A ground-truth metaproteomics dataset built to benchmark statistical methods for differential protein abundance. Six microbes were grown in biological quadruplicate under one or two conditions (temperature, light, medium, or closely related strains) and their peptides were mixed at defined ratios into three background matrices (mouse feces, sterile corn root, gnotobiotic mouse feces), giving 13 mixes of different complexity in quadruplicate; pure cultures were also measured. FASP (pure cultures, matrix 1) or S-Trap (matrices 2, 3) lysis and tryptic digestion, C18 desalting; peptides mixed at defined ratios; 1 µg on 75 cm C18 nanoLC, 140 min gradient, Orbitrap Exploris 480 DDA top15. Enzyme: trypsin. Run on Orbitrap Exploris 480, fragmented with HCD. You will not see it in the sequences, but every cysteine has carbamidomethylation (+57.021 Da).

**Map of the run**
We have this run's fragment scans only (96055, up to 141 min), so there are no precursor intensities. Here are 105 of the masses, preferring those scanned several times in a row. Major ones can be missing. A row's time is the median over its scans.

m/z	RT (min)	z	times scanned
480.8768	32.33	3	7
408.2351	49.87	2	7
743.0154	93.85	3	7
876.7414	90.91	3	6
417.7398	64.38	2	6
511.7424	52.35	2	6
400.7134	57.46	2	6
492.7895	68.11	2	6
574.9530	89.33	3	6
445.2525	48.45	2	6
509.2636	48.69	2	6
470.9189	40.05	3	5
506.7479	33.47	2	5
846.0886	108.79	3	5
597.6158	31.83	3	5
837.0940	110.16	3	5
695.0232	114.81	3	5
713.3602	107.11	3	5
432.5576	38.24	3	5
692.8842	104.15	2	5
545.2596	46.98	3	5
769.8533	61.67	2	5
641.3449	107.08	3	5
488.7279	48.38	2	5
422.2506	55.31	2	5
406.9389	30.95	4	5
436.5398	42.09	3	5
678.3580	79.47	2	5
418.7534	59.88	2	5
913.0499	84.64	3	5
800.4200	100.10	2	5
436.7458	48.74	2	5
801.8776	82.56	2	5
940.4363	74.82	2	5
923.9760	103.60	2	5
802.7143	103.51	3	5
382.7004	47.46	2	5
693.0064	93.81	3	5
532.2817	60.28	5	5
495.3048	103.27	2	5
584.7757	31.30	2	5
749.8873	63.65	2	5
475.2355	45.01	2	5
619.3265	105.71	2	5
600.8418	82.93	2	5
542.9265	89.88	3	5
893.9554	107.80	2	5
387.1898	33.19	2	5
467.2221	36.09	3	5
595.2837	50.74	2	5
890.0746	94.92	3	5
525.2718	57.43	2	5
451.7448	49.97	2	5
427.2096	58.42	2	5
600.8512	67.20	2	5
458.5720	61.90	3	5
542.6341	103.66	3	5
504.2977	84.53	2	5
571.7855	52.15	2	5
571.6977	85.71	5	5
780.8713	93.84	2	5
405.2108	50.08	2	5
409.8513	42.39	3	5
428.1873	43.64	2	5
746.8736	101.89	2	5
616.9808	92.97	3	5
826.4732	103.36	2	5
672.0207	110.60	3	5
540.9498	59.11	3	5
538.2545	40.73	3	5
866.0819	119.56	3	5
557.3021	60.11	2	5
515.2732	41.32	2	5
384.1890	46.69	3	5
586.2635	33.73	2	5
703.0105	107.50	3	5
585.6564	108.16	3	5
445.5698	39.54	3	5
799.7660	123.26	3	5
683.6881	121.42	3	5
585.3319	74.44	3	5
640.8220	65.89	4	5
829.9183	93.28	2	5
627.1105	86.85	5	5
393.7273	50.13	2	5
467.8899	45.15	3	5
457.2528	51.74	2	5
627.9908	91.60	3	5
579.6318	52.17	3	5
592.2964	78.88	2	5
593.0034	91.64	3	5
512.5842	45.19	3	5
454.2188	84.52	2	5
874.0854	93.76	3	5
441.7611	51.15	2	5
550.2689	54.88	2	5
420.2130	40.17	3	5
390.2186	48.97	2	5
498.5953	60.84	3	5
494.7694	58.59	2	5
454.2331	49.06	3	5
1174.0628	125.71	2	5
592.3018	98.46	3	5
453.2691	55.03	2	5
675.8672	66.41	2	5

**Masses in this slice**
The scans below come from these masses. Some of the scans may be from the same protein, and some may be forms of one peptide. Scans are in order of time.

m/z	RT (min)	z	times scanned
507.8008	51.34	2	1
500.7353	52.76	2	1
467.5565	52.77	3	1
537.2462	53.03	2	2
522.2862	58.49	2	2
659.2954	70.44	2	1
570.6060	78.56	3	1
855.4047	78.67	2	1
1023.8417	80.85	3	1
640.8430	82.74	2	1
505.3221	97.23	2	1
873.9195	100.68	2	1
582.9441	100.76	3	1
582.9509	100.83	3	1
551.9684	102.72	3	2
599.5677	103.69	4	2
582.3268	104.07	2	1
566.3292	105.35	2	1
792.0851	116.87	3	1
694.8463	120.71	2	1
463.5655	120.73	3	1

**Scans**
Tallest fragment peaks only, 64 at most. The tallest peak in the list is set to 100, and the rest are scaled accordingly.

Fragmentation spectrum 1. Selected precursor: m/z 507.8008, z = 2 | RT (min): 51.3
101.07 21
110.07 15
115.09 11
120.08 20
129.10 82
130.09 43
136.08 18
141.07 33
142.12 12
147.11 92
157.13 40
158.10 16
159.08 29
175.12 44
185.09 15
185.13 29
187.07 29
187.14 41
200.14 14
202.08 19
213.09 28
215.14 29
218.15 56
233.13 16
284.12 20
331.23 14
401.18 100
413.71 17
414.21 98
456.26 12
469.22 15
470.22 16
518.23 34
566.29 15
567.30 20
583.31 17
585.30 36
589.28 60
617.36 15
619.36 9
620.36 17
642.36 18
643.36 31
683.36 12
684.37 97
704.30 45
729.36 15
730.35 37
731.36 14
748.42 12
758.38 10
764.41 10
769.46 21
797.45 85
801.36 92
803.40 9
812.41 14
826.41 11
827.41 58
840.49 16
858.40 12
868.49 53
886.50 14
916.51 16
Candidates:
1. ARLDEVLAK	confident, 99%
Peak assignments: 147.11 (y1+) | 218.15 (y2+) | 331.23 (y3+) | 456.26 (b4+) | 585.30 (b5+) | 684.37 (b6+) | 797.45 (b7+) | 868.49 (b8+) | 129.10 (y1-H2O+) | 130.09 (y1-NH3+) | 200.14 (y2-H2O+) | 769.46 (a7+) | 840.49 (a8+)

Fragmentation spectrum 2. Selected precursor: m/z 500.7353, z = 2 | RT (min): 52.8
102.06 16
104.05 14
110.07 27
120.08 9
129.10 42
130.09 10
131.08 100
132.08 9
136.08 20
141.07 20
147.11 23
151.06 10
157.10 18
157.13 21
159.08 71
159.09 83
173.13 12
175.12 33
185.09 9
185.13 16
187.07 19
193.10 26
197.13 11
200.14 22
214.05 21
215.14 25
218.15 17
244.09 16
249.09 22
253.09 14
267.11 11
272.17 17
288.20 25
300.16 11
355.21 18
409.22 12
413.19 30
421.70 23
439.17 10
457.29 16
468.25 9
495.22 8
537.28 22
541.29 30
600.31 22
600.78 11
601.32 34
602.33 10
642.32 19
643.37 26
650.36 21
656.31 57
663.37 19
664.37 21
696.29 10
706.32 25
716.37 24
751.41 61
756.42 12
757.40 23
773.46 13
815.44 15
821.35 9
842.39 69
Candidates:
1. SAWDWHAK	confident, 99%
Peak assignments: 147.11 (y1+) | 218.15 (y2+) | 355.21 (y3+) | 541.29 (y4+) | 656.31 (y5+) | 842.39 (y6+) | 421.70 (y6++) | 159.08 (b2+) | 129.10 (y1-H2O+) | 130.09 (y1-NH3+) | 200.14 (y2-H2O+) | 413.19 (y6-NH3++) | 141.07 (b2-H2O+) | 131.08 (a2+) | 439.17 (internal-DWH) | 110.07 (imm. H) | 159.09 (imm. W)

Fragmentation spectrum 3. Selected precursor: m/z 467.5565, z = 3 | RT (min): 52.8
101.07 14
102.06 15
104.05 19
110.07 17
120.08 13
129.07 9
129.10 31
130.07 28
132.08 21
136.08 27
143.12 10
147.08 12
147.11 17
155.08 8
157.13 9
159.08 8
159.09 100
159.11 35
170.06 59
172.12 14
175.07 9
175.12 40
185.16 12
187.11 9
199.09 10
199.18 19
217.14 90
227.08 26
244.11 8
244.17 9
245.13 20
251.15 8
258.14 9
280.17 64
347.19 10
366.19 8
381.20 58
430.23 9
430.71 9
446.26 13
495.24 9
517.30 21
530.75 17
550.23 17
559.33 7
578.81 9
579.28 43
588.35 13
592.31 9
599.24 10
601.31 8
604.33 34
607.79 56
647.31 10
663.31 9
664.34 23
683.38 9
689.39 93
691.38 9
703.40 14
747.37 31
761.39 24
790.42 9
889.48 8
Candidates:
1. WGPAEEGDIRDR	confident, 99%
Peak assignments: 175.12 (y1+) | 559.33 (y4+) | 280.17 (y4++) | 366.19 (y6++) | 430.71 (y7++) | 495.24 (y8++) | 530.75 (y9++) | 579.28 (y10++) | 607.79 (y11++) | 244.11 (b2+) | 102.06 (imm. E) | 159.09 (imm. W)

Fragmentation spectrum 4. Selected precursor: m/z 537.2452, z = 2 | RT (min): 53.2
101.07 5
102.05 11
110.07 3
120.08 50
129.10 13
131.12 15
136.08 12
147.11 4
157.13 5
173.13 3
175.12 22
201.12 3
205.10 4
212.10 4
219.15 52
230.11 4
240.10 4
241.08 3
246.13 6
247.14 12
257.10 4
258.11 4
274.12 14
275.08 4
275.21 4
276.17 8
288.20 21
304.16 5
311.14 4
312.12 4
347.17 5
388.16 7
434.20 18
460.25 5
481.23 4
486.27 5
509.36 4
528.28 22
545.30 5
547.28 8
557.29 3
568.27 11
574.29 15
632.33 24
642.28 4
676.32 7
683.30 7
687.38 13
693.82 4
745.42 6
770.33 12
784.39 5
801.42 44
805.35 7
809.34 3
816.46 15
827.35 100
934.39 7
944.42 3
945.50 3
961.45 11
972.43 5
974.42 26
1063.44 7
Candidates:
1. VFGSDYETR	fairly confident, 90%
Peak assignments: 175.12 (y1+) | 276.17 (y2+) | 568.27 (y4+) | 683.30 (y5+) | 770.33 (y6+) | 827.35 (y7+) | 974.42 (y8+) | 247.14 (b2+) | 304.16 (b3+) | 809.34 (y7-H2O+) | 219.15 (a2+) | 205.10 (internal-FG) | 102.05 (imm. E) | 120.08 (imm. F) | 136.08 (imm. Y)

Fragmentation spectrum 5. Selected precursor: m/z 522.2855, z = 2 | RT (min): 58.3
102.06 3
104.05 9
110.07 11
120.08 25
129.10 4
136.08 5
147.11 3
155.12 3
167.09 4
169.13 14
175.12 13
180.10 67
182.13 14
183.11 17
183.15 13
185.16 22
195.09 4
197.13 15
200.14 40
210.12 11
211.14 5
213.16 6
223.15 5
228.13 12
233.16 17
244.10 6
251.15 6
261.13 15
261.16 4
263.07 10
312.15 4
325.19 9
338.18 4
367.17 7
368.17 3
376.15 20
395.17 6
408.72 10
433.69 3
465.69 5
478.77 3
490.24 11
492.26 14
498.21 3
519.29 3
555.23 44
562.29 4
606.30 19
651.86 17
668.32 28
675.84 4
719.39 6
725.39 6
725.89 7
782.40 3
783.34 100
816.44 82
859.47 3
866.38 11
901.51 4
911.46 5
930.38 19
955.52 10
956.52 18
Candidates:
1. QVPINPYGR	confident, 98%
Peak assignments: 175.12 (y1+) | 492.26 (y4+) | 606.30 (y5+) | 719.39 (y6+) | 816.44 (y7+) | 408.72 (y7++) | 228.13 (b2+) | 325.19 (b3+) | 210.12 (b2-H2O+) | 200.14 (a2+) | 136.08 (imm. Y)
Probably co-isolated: LM(ox)DIGCYR (2+, m/z 522.24): 261.13 (b2+) | 338.18 (y2+) | 376.15 (b3+) | 498.21 (y3+) | 555.23 (y4+) | 668.32 (y5+) | 783.34 (y6+) | 930.38 (y7+)

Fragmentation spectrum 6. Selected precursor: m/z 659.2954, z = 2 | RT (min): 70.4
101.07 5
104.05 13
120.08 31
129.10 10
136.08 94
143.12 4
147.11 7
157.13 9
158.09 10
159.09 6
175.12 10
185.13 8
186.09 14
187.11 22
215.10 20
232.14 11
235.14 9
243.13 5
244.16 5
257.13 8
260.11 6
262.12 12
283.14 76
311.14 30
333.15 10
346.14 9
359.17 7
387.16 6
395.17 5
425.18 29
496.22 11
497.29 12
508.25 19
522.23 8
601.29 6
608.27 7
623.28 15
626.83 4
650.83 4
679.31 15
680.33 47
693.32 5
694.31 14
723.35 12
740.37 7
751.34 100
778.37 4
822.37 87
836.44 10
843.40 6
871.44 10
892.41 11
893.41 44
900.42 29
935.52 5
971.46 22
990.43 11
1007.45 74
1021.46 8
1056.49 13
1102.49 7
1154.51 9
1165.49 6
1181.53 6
Candidates:
1. YFNAAGADFEGR	confident, 99%
Peak assignments: 175.12 (y1+) | 232.14 (y2+) | 508.25 (y4+) | 623.28 (y5+) | 694.31 (y6+) | 751.34 (y7+) | 822.37 (y8+) | 893.41 (y9+) | 1007.45 (y10+) | 1154.51 (y11+) | 311.14 (b2+) | 425.18 (b3+) | 496.22 (b4+) | 158.09 (y1-NH3+) | 990.43 (y10-NH3+) | 283.14 (a2+) | 186.09 (internal-NA) | 257.13 (internal-NAA) | 262.12 (internal-FN) | 333.15 (internal-FNA) | 120.08 (imm. F) | 136.08 (imm. Y)
Probably co-isolated: DVMAGYPGSTYR (2+, m/z 658.80): 215.10 (b2+) | 346.14 (b3+) | 680.33 (y6+) | 843.40 (y7+) | 900.42 (y8+) | 971.46 (y9+) | 1102.49 (y10+)

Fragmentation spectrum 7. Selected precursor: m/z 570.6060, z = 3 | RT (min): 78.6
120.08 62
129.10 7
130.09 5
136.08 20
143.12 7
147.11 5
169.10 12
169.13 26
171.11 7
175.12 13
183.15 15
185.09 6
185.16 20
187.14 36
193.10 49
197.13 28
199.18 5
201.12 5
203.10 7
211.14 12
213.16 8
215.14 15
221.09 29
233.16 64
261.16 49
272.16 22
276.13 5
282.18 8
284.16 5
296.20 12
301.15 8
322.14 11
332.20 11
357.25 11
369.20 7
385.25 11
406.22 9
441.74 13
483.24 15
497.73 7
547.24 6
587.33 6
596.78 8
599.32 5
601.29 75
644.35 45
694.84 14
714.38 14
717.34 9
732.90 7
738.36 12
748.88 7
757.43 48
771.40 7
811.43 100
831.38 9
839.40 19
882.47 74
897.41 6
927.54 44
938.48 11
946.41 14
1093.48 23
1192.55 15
Candidates:
1. GYTPVVFDNFSNGHR	confident, 99%
Peak assignments: 175.12 (y1+) | 369.20 (y3+) | 483.24 (y4+) | 717.34 (y6+) | 831.38 (y7+) | 946.41 (y8+) | 1093.48 (y9+) | 547.24 (y9++) | 1192.55 (y10+) | 596.78 (y10++) | 694.84 (y12++) | 221.09 (b2+) | 322.14 (b3+) | 599.32 (b6-H2O+) | 193.10 (a2+) | 296.20 (internal-PVV) | 120.08 (imm. F) | 136.08 (imm. Y)
Probably co-isolated: TIGIIGGGQLGR (2+, m/z 571.34): 215.14 (b2+) | 272.16 (b3+) | 385.25 (b4+) | 587.33 (y6+) | 644.35 (y7+) | 757.43 (y8+) | 927.54 (y10+)

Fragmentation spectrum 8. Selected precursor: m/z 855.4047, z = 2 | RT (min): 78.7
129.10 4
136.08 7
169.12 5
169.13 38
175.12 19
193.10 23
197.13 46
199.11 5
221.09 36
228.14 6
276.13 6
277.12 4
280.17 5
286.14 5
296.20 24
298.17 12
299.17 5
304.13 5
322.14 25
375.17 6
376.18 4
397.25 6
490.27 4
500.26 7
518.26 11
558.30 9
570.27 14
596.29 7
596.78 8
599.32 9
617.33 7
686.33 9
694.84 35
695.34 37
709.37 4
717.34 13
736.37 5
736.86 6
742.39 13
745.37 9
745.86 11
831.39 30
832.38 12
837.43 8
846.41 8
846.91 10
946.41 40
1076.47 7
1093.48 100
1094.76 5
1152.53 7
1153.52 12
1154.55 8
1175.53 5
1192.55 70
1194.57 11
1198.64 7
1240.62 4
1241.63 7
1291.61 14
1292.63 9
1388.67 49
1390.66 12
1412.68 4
The same neutral mass as scan 7, at another charge and at about the same time. The peaks in common include that scan's y1+, y6+, y7+, y8+, y9+, y10+, y10++ and y12++.
Candidates:
1. GYTPVVFDNFSNGHR	confident, 99%
Peak assignments: 175.12 (y1+) | 570.27 (y5+) | 717.34 (y6+) | 831.39 (y7+) | 946.41 (y8+) | 1093.48 (y9+) | 1192.55 (y10+) | 596.78 (y10++) | 1291.61 (y11+) | 1388.67 (y12+) | 694.84 (y12++) | 745.37 (y13++) | 221.09 (b2+) | 322.14 (b3+) | 518.26 (b5+) | 617.33 (b6+) | 1076.47 (y9-NH3+) | 1175.53 (y10-NH3+) | 686.33 (y12-NH3++) | 736.37 (y13-H2O++) | 736.86 (y13-NH3++) | 304.13 (b3-H2O+) | 500.26 (b5-H2O+) | 599.32 (b6-H2O+) | 193.10 (a2+) | 490.27 (a5+) | 846.41 (p-H2O++) | 169.13 (internal-PV-CO) | 197.13 (internal-PV) | 199.11 (internal-TP) | 280.17 (internal-TPV-H2O) | 296.20 (internal-PVV) | 298.17 (internal-TPV) | 397.25 (internal-TPVV) | 558.30 (internal-PVVFD) | 136.08 (imm. Y) | 695.34 (y12++ iso1) | 846.91 (p-H2O++ iso1)

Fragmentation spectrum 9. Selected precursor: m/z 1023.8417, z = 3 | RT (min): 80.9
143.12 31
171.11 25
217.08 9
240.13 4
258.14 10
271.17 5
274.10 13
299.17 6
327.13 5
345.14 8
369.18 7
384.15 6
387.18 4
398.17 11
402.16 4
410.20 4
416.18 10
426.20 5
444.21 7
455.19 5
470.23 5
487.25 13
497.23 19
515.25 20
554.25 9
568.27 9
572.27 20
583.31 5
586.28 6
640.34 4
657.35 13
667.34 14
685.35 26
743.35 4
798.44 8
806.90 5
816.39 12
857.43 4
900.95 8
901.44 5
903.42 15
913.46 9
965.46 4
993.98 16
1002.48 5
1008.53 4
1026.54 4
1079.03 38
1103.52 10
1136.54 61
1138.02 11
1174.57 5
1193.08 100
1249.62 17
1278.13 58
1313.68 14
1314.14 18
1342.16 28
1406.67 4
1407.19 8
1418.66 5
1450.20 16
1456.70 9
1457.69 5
Candidates:
1. AVSEGAGIIDIGGESTRPNAATVSPSEEQAR	confident, 99%
Peak assignments: 816.39 (y7+) | 903.42 (y8+) | 1002.48 (y9+) | 1103.52 (y10+) | 1174.57 (y11+) | 1456.70 (y14+) | 806.90 (y15++) | 857.43 (y16++) | 900.95 (y17++) | 965.46 (y18++) | 993.98 (y19++) | 1079.03 (y21++) | 1136.54 (y22++) | 1193.08 (y23++) | 1249.62 (y24++) | 1278.13 (y25++) | 1342.16 (y27++) | 1406.67 (y28++) | 1450.20 (y29++) | 171.11 (b2+) | 258.14 (b3+) | 387.18 (b4+) | 444.21 (b5+) | 515.25 (b6+) | 572.27 (b7+) | 685.35 (b8+) | 798.44 (b9+) | 913.46 (b10+) | 1026.54 (b11+) | 1457.69 (b16+) | 240.13 (b3-H2O+) | 369.18 (b4-H2O+) | 426.20 (b5-H2O+) | 497.23 (b6-H2O+) | 554.25 (b7-H2O+) | 667.34 (b8-H2O+) | 1008.53 (b11-H2O+) | 143.12 (a2+) | 487.25 (a6+) | 657.35 (a8+) | 217.08 (internal-SE) | 274.10 (internal-SEG) | 299.17 (internal-GAGI) | 345.14 (internal-SEGA) | 1407.19 (y28++ iso1)

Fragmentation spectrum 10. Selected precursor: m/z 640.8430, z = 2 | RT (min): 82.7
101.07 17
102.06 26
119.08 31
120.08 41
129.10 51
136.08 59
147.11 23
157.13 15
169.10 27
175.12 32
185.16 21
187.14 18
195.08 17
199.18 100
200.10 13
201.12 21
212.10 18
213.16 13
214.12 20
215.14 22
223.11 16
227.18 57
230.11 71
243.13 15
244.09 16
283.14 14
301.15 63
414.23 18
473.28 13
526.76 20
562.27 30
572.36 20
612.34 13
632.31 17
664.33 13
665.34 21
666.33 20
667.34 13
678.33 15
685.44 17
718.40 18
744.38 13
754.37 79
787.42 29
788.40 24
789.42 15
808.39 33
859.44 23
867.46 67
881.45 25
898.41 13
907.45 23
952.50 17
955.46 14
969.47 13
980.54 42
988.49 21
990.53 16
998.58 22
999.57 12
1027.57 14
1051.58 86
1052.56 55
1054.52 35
Candidates:
1. TQALISIDTYR	confident, 99%
Peak assignments: 175.12 (y1+) | 667.34 (y5+) | 754.37 (y6+) | 867.46 (y7+) | 980.54 (y8+) | 1051.58 (y9+) | 230.11 (b2+) | 301.15 (b3+) | 414.23 (b4+) | 212.10 (b2-H2O+) | 283.14 (b3-H2O+) | 101.07 (imm. Q) | 136.08 (imm. Y)

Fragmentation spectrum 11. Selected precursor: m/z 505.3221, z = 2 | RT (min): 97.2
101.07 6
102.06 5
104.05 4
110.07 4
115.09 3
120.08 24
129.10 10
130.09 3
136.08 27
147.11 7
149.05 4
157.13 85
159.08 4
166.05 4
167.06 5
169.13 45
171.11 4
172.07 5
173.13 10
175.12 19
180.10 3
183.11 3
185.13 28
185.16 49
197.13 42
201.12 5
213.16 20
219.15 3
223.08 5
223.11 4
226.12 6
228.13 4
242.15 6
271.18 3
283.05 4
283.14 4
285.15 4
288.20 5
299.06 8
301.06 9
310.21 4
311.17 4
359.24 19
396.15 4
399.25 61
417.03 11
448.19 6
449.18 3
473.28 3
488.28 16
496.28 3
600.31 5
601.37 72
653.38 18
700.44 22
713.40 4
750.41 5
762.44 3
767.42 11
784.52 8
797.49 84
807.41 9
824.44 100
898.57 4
Candidates:
1. VLPVIEALR	confident, 98%
Peak assignments: 175.12 (y1+) | 288.20 (y2+) | 359.24 (y3+) | 488.28 (y4+) | 601.37 (y5+) | 700.44 (y6+) | 797.49 (y7+) | 399.25 (y7++) | 213.16 (b2+) | 310.21 (b3+) | 271.18 (y2-NH3+) | 185.16 (a2+) | 102.06 (imm. E)
Probably co-isolated: ALGNFFAIR (2+, m/z 504.78): 185.13 (b2+) | 242.15 (b3+) | 653.38 (y5+) | 767.42 (y6+) | 824.44 (y7+)

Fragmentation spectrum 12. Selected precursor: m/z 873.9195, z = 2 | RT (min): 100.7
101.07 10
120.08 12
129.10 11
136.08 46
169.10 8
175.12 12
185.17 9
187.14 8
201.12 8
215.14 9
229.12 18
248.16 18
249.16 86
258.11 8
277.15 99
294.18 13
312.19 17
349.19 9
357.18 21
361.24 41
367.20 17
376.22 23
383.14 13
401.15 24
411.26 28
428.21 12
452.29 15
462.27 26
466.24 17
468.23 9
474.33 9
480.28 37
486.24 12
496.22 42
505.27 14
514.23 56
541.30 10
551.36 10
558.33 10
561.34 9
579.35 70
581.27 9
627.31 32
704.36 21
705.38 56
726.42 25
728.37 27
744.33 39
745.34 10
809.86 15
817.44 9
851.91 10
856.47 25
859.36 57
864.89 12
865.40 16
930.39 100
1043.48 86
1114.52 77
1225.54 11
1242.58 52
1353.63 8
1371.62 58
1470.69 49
Candidates:
1. YIVEQALADYDQYR	confident, 99%
Peak assignments: 175.12 (y1+) | 466.24 (y3+) | 581.27 (y4+) | 744.33 (y5+) | 859.36 (y6+) | 930.39 (y7+) | 1043.48 (y8+) | 1114.52 (y9+) | 1242.58 (y10+) | 1371.62 (y11+) | 1470.69 (y12+) | 277.15 (b2+) | 376.22 (b3+) | 505.27 (b4+) | 704.36 (b6+) | 817.44 (b7+) | 1225.54 (y10-NH3+) | 249.16 (a2+) | 865.40 (p-NH3++) | 201.12 (internal-VE-CO) | 229.12 (internal-VE) | 258.11 (internal-EQ) | 357.18 (internal-VEQ) | 428.21 (internal-VEQA) | 101.07 (imm. Q) | 136.08 (imm. Y)

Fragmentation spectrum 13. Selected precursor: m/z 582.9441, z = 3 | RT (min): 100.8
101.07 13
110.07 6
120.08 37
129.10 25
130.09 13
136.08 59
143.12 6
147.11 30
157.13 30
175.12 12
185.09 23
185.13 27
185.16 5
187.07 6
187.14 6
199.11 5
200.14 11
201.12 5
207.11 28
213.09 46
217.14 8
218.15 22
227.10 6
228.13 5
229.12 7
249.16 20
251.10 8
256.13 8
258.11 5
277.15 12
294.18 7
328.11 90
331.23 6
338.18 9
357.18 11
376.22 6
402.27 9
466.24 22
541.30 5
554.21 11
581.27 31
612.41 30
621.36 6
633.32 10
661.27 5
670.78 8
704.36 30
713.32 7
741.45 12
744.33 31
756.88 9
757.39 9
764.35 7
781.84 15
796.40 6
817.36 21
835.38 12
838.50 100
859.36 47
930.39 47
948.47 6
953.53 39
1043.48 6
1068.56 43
The same neutral mass as scan 12, in a different charge state and at about the same time. Recurring here: scan 12's b6+, y1+, y3+, y4+, y5+, y6+, y7+ and y8+.
Candidates:
1. YIVEQALADYDQYR	fairly confident, 90%
Peak assignments: 175.12 (y1+) | 338.18 (y2+) | 466.24 (y3+) | 581.27 (y4+) | 744.33 (y5+) | 859.36 (y6+) | 930.39 (y7+) | 1043.48 (y8+) | 277.15 (b2+) | 376.22 (b3+) | 633.32 (b5+) | 704.36 (b6+) | 249.16 (a2+) | 357.18 (internal-VEQ) | 101.07 (imm. Q) | 136.08 (imm. Y)

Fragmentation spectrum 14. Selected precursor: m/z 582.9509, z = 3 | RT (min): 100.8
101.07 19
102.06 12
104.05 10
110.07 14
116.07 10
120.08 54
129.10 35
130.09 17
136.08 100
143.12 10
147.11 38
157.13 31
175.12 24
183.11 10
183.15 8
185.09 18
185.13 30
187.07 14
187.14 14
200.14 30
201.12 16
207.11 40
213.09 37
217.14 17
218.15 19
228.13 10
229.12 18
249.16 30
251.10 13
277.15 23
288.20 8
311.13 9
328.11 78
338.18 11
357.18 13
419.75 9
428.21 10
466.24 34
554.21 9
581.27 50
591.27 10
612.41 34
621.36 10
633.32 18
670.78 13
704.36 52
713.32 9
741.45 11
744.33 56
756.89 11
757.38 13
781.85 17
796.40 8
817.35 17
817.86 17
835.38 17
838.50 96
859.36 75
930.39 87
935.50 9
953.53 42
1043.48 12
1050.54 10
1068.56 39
The same neutral mass as scan 12, at another charge and at about the same time. Shared peaks include that scan's b6+, y1+, y3+, y4+, y5+, y6+, y7+ and y8+.
Candidates:
1. YIVEQALADYDQYR	confident, 99%
Peak assignments: 175.12 (y1+) | 338.18 (y2+) | 466.24 (y3+) | 581.27 (y4+) | 744.33 (y5+) | 859.36 (y6+) | 930.39 (y7+) | 1043.48 (y8+) | 277.15 (b2+) | 633.32 (b5+) | 704.36 (b6+) | 249.16 (a2+) | 357.18 (internal-VEQ) | 428.21 (internal-VEQA) | 101.07 (imm. Q) | 102.06 (imm. E) | 136.08 (imm. Y)

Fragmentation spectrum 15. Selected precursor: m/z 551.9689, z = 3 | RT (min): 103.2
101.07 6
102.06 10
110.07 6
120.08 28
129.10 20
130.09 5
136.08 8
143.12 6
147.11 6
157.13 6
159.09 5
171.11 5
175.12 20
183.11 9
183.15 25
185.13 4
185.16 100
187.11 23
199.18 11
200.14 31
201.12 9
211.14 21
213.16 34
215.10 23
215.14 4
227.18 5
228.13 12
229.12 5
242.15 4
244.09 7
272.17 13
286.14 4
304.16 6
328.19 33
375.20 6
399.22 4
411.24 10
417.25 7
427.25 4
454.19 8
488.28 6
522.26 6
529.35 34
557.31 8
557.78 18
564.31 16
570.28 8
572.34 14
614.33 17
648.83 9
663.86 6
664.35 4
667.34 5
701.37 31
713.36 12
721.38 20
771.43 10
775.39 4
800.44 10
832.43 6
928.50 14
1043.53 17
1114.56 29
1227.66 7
Candidates:
1. LVDVIADQVHFLER	confident, 99%
Peak assignments: 175.12 (y1+) | 304.16 (y2+) | 417.25 (y3+) | 564.31 (y4+) | 701.37 (y5+) | 800.44 (y6+) | 928.50 (y7+) | 1043.53 (y8+) | 522.26 (y8++) | 1114.56 (y9+) | 557.78 (y9++) | 1227.66 (y10+) | 614.33 (y10++) | 663.86 (y11++) | 721.38 (y12++) | 213.16 (b2+) | 328.19 (b3+) | 427.25 (b4+) | 185.16 (a2+) | 187.11 (internal-VD-CO) | 200.14 (internal-QV-CO) | 215.10 (internal-VD) | 228.13 (internal-QV) | 244.09 (internal-DQ) | 101.07 (imm. Q) | 102.06 (imm. E) | 110.07 (imm. H) | 120.08 (imm. F)

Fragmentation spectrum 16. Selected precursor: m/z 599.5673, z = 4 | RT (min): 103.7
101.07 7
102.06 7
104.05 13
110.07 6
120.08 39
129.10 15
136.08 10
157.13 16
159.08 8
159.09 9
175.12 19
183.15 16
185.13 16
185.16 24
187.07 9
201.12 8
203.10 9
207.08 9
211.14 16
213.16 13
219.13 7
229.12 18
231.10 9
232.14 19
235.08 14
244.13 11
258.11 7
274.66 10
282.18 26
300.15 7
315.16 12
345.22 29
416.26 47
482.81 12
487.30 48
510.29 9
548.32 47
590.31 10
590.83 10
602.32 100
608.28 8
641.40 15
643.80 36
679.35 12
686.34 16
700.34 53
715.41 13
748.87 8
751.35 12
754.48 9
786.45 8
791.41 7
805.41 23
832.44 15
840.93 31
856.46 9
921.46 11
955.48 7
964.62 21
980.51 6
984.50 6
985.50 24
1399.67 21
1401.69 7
Candidates:
1. IGEWHQPETHAIPLAIDAALGR	confident, 99%
Peak assignments: 175.12 (y1+) | 232.14 (y2+) | 345.22 (y3+) | 416.26 (y4+) | 487.30 (y5+) | 602.32 (y6+) | 715.41 (y7+) | 786.45 (y8+) | 300.15 (b3+) | 751.35 (b6+) | 608.28 (b10++) | 643.80 (b11++) | 1399.67 (b12+) | 700.34 (b12++) | 748.87 (b13++) | 805.41 (b14++) | 840.93 (b15++) | 157.13 (internal-AI-CO) | 159.08 (internal-GE-CO) | 183.15 (internal-IP-CO) | 185.13 (internal-AI) | 187.07 (internal-GE) | 201.12 (internal-ID-CO) | 203.10 (internal-ET-CO) | 211.14 (internal-IP) | 229.12 (internal-ID) | 231.10 (internal-ET) | 258.11 (internal-DAA) | 282.18 (internal-AIP) | 510.29 (internal-PLAID) | 101.07 (imm. Q) | 102.06 (imm. E) | 110.07 (imm. H) | 159.09 (imm. W)

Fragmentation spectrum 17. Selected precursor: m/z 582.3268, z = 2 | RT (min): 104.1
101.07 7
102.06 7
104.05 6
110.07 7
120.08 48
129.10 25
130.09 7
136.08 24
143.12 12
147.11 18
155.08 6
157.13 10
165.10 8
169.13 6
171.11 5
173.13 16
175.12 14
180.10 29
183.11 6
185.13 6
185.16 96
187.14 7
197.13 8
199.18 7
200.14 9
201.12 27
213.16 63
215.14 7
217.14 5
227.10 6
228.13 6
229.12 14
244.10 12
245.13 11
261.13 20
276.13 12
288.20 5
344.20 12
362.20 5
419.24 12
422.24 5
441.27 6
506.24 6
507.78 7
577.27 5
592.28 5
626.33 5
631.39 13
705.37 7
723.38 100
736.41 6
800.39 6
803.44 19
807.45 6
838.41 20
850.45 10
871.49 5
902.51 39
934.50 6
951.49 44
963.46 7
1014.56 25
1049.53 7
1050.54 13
Candidates:
1. IVLDPGFGFAK	confident, 99%
Peak assignments: 147.11 (y1+) | 422.24 (y4+) | 626.33 (y6+) | 723.38 (y7+) | 362.20 (y7++) | 838.41 (y8+) | 951.49 (y9+) | 213.16 (b2+) | 441.27 (b4+) | 129.10 (y1-H2O+) | 130.09 (y1-NH3+) | 200.14 (y2-H2O+) | 201.12 (y2-NH3+) | 185.16 (a2+) | 155.08 (internal-PG) | 229.12 (internal-LD) | 276.13 (internal-GFA) | 506.24 (internal-PGFGF) | 120.08 (imm. F)

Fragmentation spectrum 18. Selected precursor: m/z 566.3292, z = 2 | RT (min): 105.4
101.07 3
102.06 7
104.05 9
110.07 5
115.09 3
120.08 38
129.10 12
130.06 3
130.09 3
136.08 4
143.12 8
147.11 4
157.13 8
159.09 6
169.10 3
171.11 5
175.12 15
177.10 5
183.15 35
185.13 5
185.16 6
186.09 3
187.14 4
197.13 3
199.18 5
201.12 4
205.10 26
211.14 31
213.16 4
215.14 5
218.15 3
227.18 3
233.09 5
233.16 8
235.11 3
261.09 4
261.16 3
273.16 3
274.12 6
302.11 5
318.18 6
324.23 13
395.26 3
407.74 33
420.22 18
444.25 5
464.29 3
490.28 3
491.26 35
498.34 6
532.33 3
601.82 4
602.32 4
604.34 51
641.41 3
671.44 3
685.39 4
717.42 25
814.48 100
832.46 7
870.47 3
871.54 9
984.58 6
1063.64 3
Candidates:
1. FGLPLLAGTSR	confident, 99%
Peak assignments: 175.12 (y1+) | 420.22 (y4+) | 491.26 (y5+) | 604.34 (y6+) | 717.42 (y7+) | 814.48 (y8+) | 407.74 (y8++) | 464.29 (y9++) | 984.58 (y10+) | 205.10 (b2+) | 318.18 (b3+) | 177.10 (a2+) | 143.12 (internal-GL-CO) | 157.13 (internal-LA-CO) | 171.11 (internal-GL) | 183.15 (internal-LP-CO) | 185.13 (internal-LA) | 199.18 (internal-LL-CO) | 211.14 (internal-LP) | 227.18 (internal-LL) | 324.23 (internal-LPL) | 395.26 (internal-PLLA) | 120.08 (imm. F)

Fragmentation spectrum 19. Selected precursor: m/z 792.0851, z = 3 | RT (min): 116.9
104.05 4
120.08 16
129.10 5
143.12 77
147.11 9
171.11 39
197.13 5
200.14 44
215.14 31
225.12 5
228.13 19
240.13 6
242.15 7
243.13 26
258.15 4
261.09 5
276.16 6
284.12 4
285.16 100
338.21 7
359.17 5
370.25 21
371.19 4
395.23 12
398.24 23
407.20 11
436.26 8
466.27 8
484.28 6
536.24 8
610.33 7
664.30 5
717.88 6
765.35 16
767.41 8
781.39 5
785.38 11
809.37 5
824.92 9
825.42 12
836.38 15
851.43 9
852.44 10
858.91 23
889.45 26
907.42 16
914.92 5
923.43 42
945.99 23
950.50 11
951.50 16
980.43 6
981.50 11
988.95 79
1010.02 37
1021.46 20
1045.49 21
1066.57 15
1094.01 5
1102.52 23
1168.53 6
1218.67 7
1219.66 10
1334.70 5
Candidates:
1. ELLGAIEDVSNRPFPVEYIGR	fairly confident, 90%
Peak assignments: 717.88 (y12++) | 767.41 (y13++) | 824.92 (y14++) | 889.45 (y15++) | 945.99 (y16++) | 981.50 (y17++) | 1010.02 (y18++) | 1066.57 (y19++) | 243.13 (b2+) | 484.28 (b5+) | 225.12 (b2-H2O+) | 338.21 (b3-H2O+) | 395.23 (b4-H2O+) | 466.27 (b5-H2O+) | 215.14 (a2+) | 242.15 (internal-LGA) | 371.19 (internal-GAIE) | 120.08 (imm. F) | 825.42 (y14++ iso1)

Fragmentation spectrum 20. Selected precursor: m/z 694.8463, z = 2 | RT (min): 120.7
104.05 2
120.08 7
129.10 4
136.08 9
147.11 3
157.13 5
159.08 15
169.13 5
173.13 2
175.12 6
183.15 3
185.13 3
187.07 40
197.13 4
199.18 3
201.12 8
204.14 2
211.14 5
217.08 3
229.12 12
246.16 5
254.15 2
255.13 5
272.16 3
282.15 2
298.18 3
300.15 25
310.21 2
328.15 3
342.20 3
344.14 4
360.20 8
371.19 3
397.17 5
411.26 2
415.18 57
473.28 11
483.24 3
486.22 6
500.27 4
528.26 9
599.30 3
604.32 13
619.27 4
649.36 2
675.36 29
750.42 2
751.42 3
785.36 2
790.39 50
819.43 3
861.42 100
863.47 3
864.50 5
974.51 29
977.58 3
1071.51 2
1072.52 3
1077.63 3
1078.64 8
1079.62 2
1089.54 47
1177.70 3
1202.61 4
Candidates:
1. DALDIADAMLNAR	confident, 99%
Peak assignments: 175.12 (y1+) | 246.16 (y2+) | 360.20 (y3+) | 473.28 (y4+) | 604.32 (y5+) | 675.36 (y6+) | 790.39 (y7+) | 861.42 (y8+) | 974.51 (y9+) | 1089.54 (y10+) | 1202.61 (y11+) | 187.07 (b2+) | 300.15 (b3+) | 415.18 (b4+) | 528.26 (b5+) | 599.30 (b6+) | 785.36 (b8+) | 1071.51 (y10-H2O+) | 282.15 (b3-H2O+) | 397.17 (b4-H2O+) | 159.08 (a2+) | 272.16 (a3+) | 500.27 (a5+) | 157.13 (internal-AL-CO) | 185.13 (internal-AL) | 201.12 (internal-LD-CO) | 229.12 (internal-LD) | 342.20 (internal-LDI) | 371.19 (internal-IADA) | 104.05 (imm. M) | 1072.52 (y10-H2O+ iso1)

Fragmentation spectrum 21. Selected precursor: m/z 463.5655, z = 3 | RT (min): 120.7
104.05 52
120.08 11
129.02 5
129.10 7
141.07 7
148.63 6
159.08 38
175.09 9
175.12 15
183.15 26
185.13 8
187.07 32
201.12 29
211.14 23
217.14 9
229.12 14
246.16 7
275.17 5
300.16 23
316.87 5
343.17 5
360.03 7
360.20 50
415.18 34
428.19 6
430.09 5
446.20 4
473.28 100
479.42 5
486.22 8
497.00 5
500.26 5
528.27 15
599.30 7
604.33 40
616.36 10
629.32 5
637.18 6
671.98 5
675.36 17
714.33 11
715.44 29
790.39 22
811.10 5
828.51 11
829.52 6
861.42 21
Same neutral mass as scan 20, at another charge and at about the same time. Recurring here: that scan's y1+, y2+, y3+, y4+, y5+, y6+, y7+ and y8+.
Candidates:
1. DALDIADAMLNAR	confident, 99%
Peak assignments: 175.12 (y1+) | 246.16 (y2+) | 360.20 (y3+) | 473.28 (y4+) | 604.33 (y5+) | 675.36 (y6+) | 790.39 (y7+) | 861.42 (y8+) | 187.07 (b2+) | 300.16 (b3+) | 415.18 (b4+) | 528.27 (b5+) | 599.30 (b6+) | 714.33 (b7+) | 343.17 (y3-NH3+) | 159.08 (a2+) | 185.13 (internal-AL) | 201.12 (internal-LD-CO) | 229.12 (internal-LD) | 104.05 (imm. M)

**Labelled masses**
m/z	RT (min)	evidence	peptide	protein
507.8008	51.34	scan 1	ARLDEVLAK	exoB
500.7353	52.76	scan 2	SAWDWHAK	exoB
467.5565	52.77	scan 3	WGPAEEGDIRDR	exoB
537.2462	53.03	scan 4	VFGSDYETR	exoB
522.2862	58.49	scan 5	QVPINPYGR	exoB
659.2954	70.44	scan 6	YFNAAGADFEGR	exoB
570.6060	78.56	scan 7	GYTPVVFDNFSNGHR	exoB
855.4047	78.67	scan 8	GYTPVVFDNFSNGHR	exoB
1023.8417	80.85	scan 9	AVSEGAGIIDIGGESTRPNAATVSPSEEQAR	folC1
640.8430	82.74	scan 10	TQALISIDTYR	folC1
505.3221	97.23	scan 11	VLPVIEALR	folC1
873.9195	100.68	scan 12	YIVEQALADYDQYR	exoB
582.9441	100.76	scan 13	YIVEQALADYDQYR	exoB
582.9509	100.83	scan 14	YIVEQALADYDQYR	exoB
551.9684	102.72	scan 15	LVDVIADQVHFLER	folC1
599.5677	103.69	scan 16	IGEWHQPETHAIPLAIDAALGR	exoB
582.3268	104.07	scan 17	IVLDPGFGFAK	folC1
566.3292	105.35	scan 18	FGLPLLAGTSR	folC1
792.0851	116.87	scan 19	ELLGAIEDVSNRPFPVEYIGR	exoB
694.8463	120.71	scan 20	DALDIADAMLNAR	folC1
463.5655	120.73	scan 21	DALDIADAMLNAR	folC1

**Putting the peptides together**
- Scans 1, 2, 3, 4, 5, 6, 7, 8, 12, 13, 14, 16 and 19: 10 peptides of UDP-glucose 4-epimerase (exoB, Q1MA98, Rhizobium johnstonii). These scans cover residues 27-41, 46-66, 137-145, 148-161, 170-203, 209-217, 263-283 and 316-323 of its 327 residues.
- Scans 9, 10, 11, 15, 17, 18, 20 and 21: 7 peptides of Dihydropteroate synthase (folC1, Q1MFY5, Rhizobium johnstonii). These scans cover residues 55-94, 97-107, 157-170, 185-195, 214-224 and 268-280 of its 289 residues.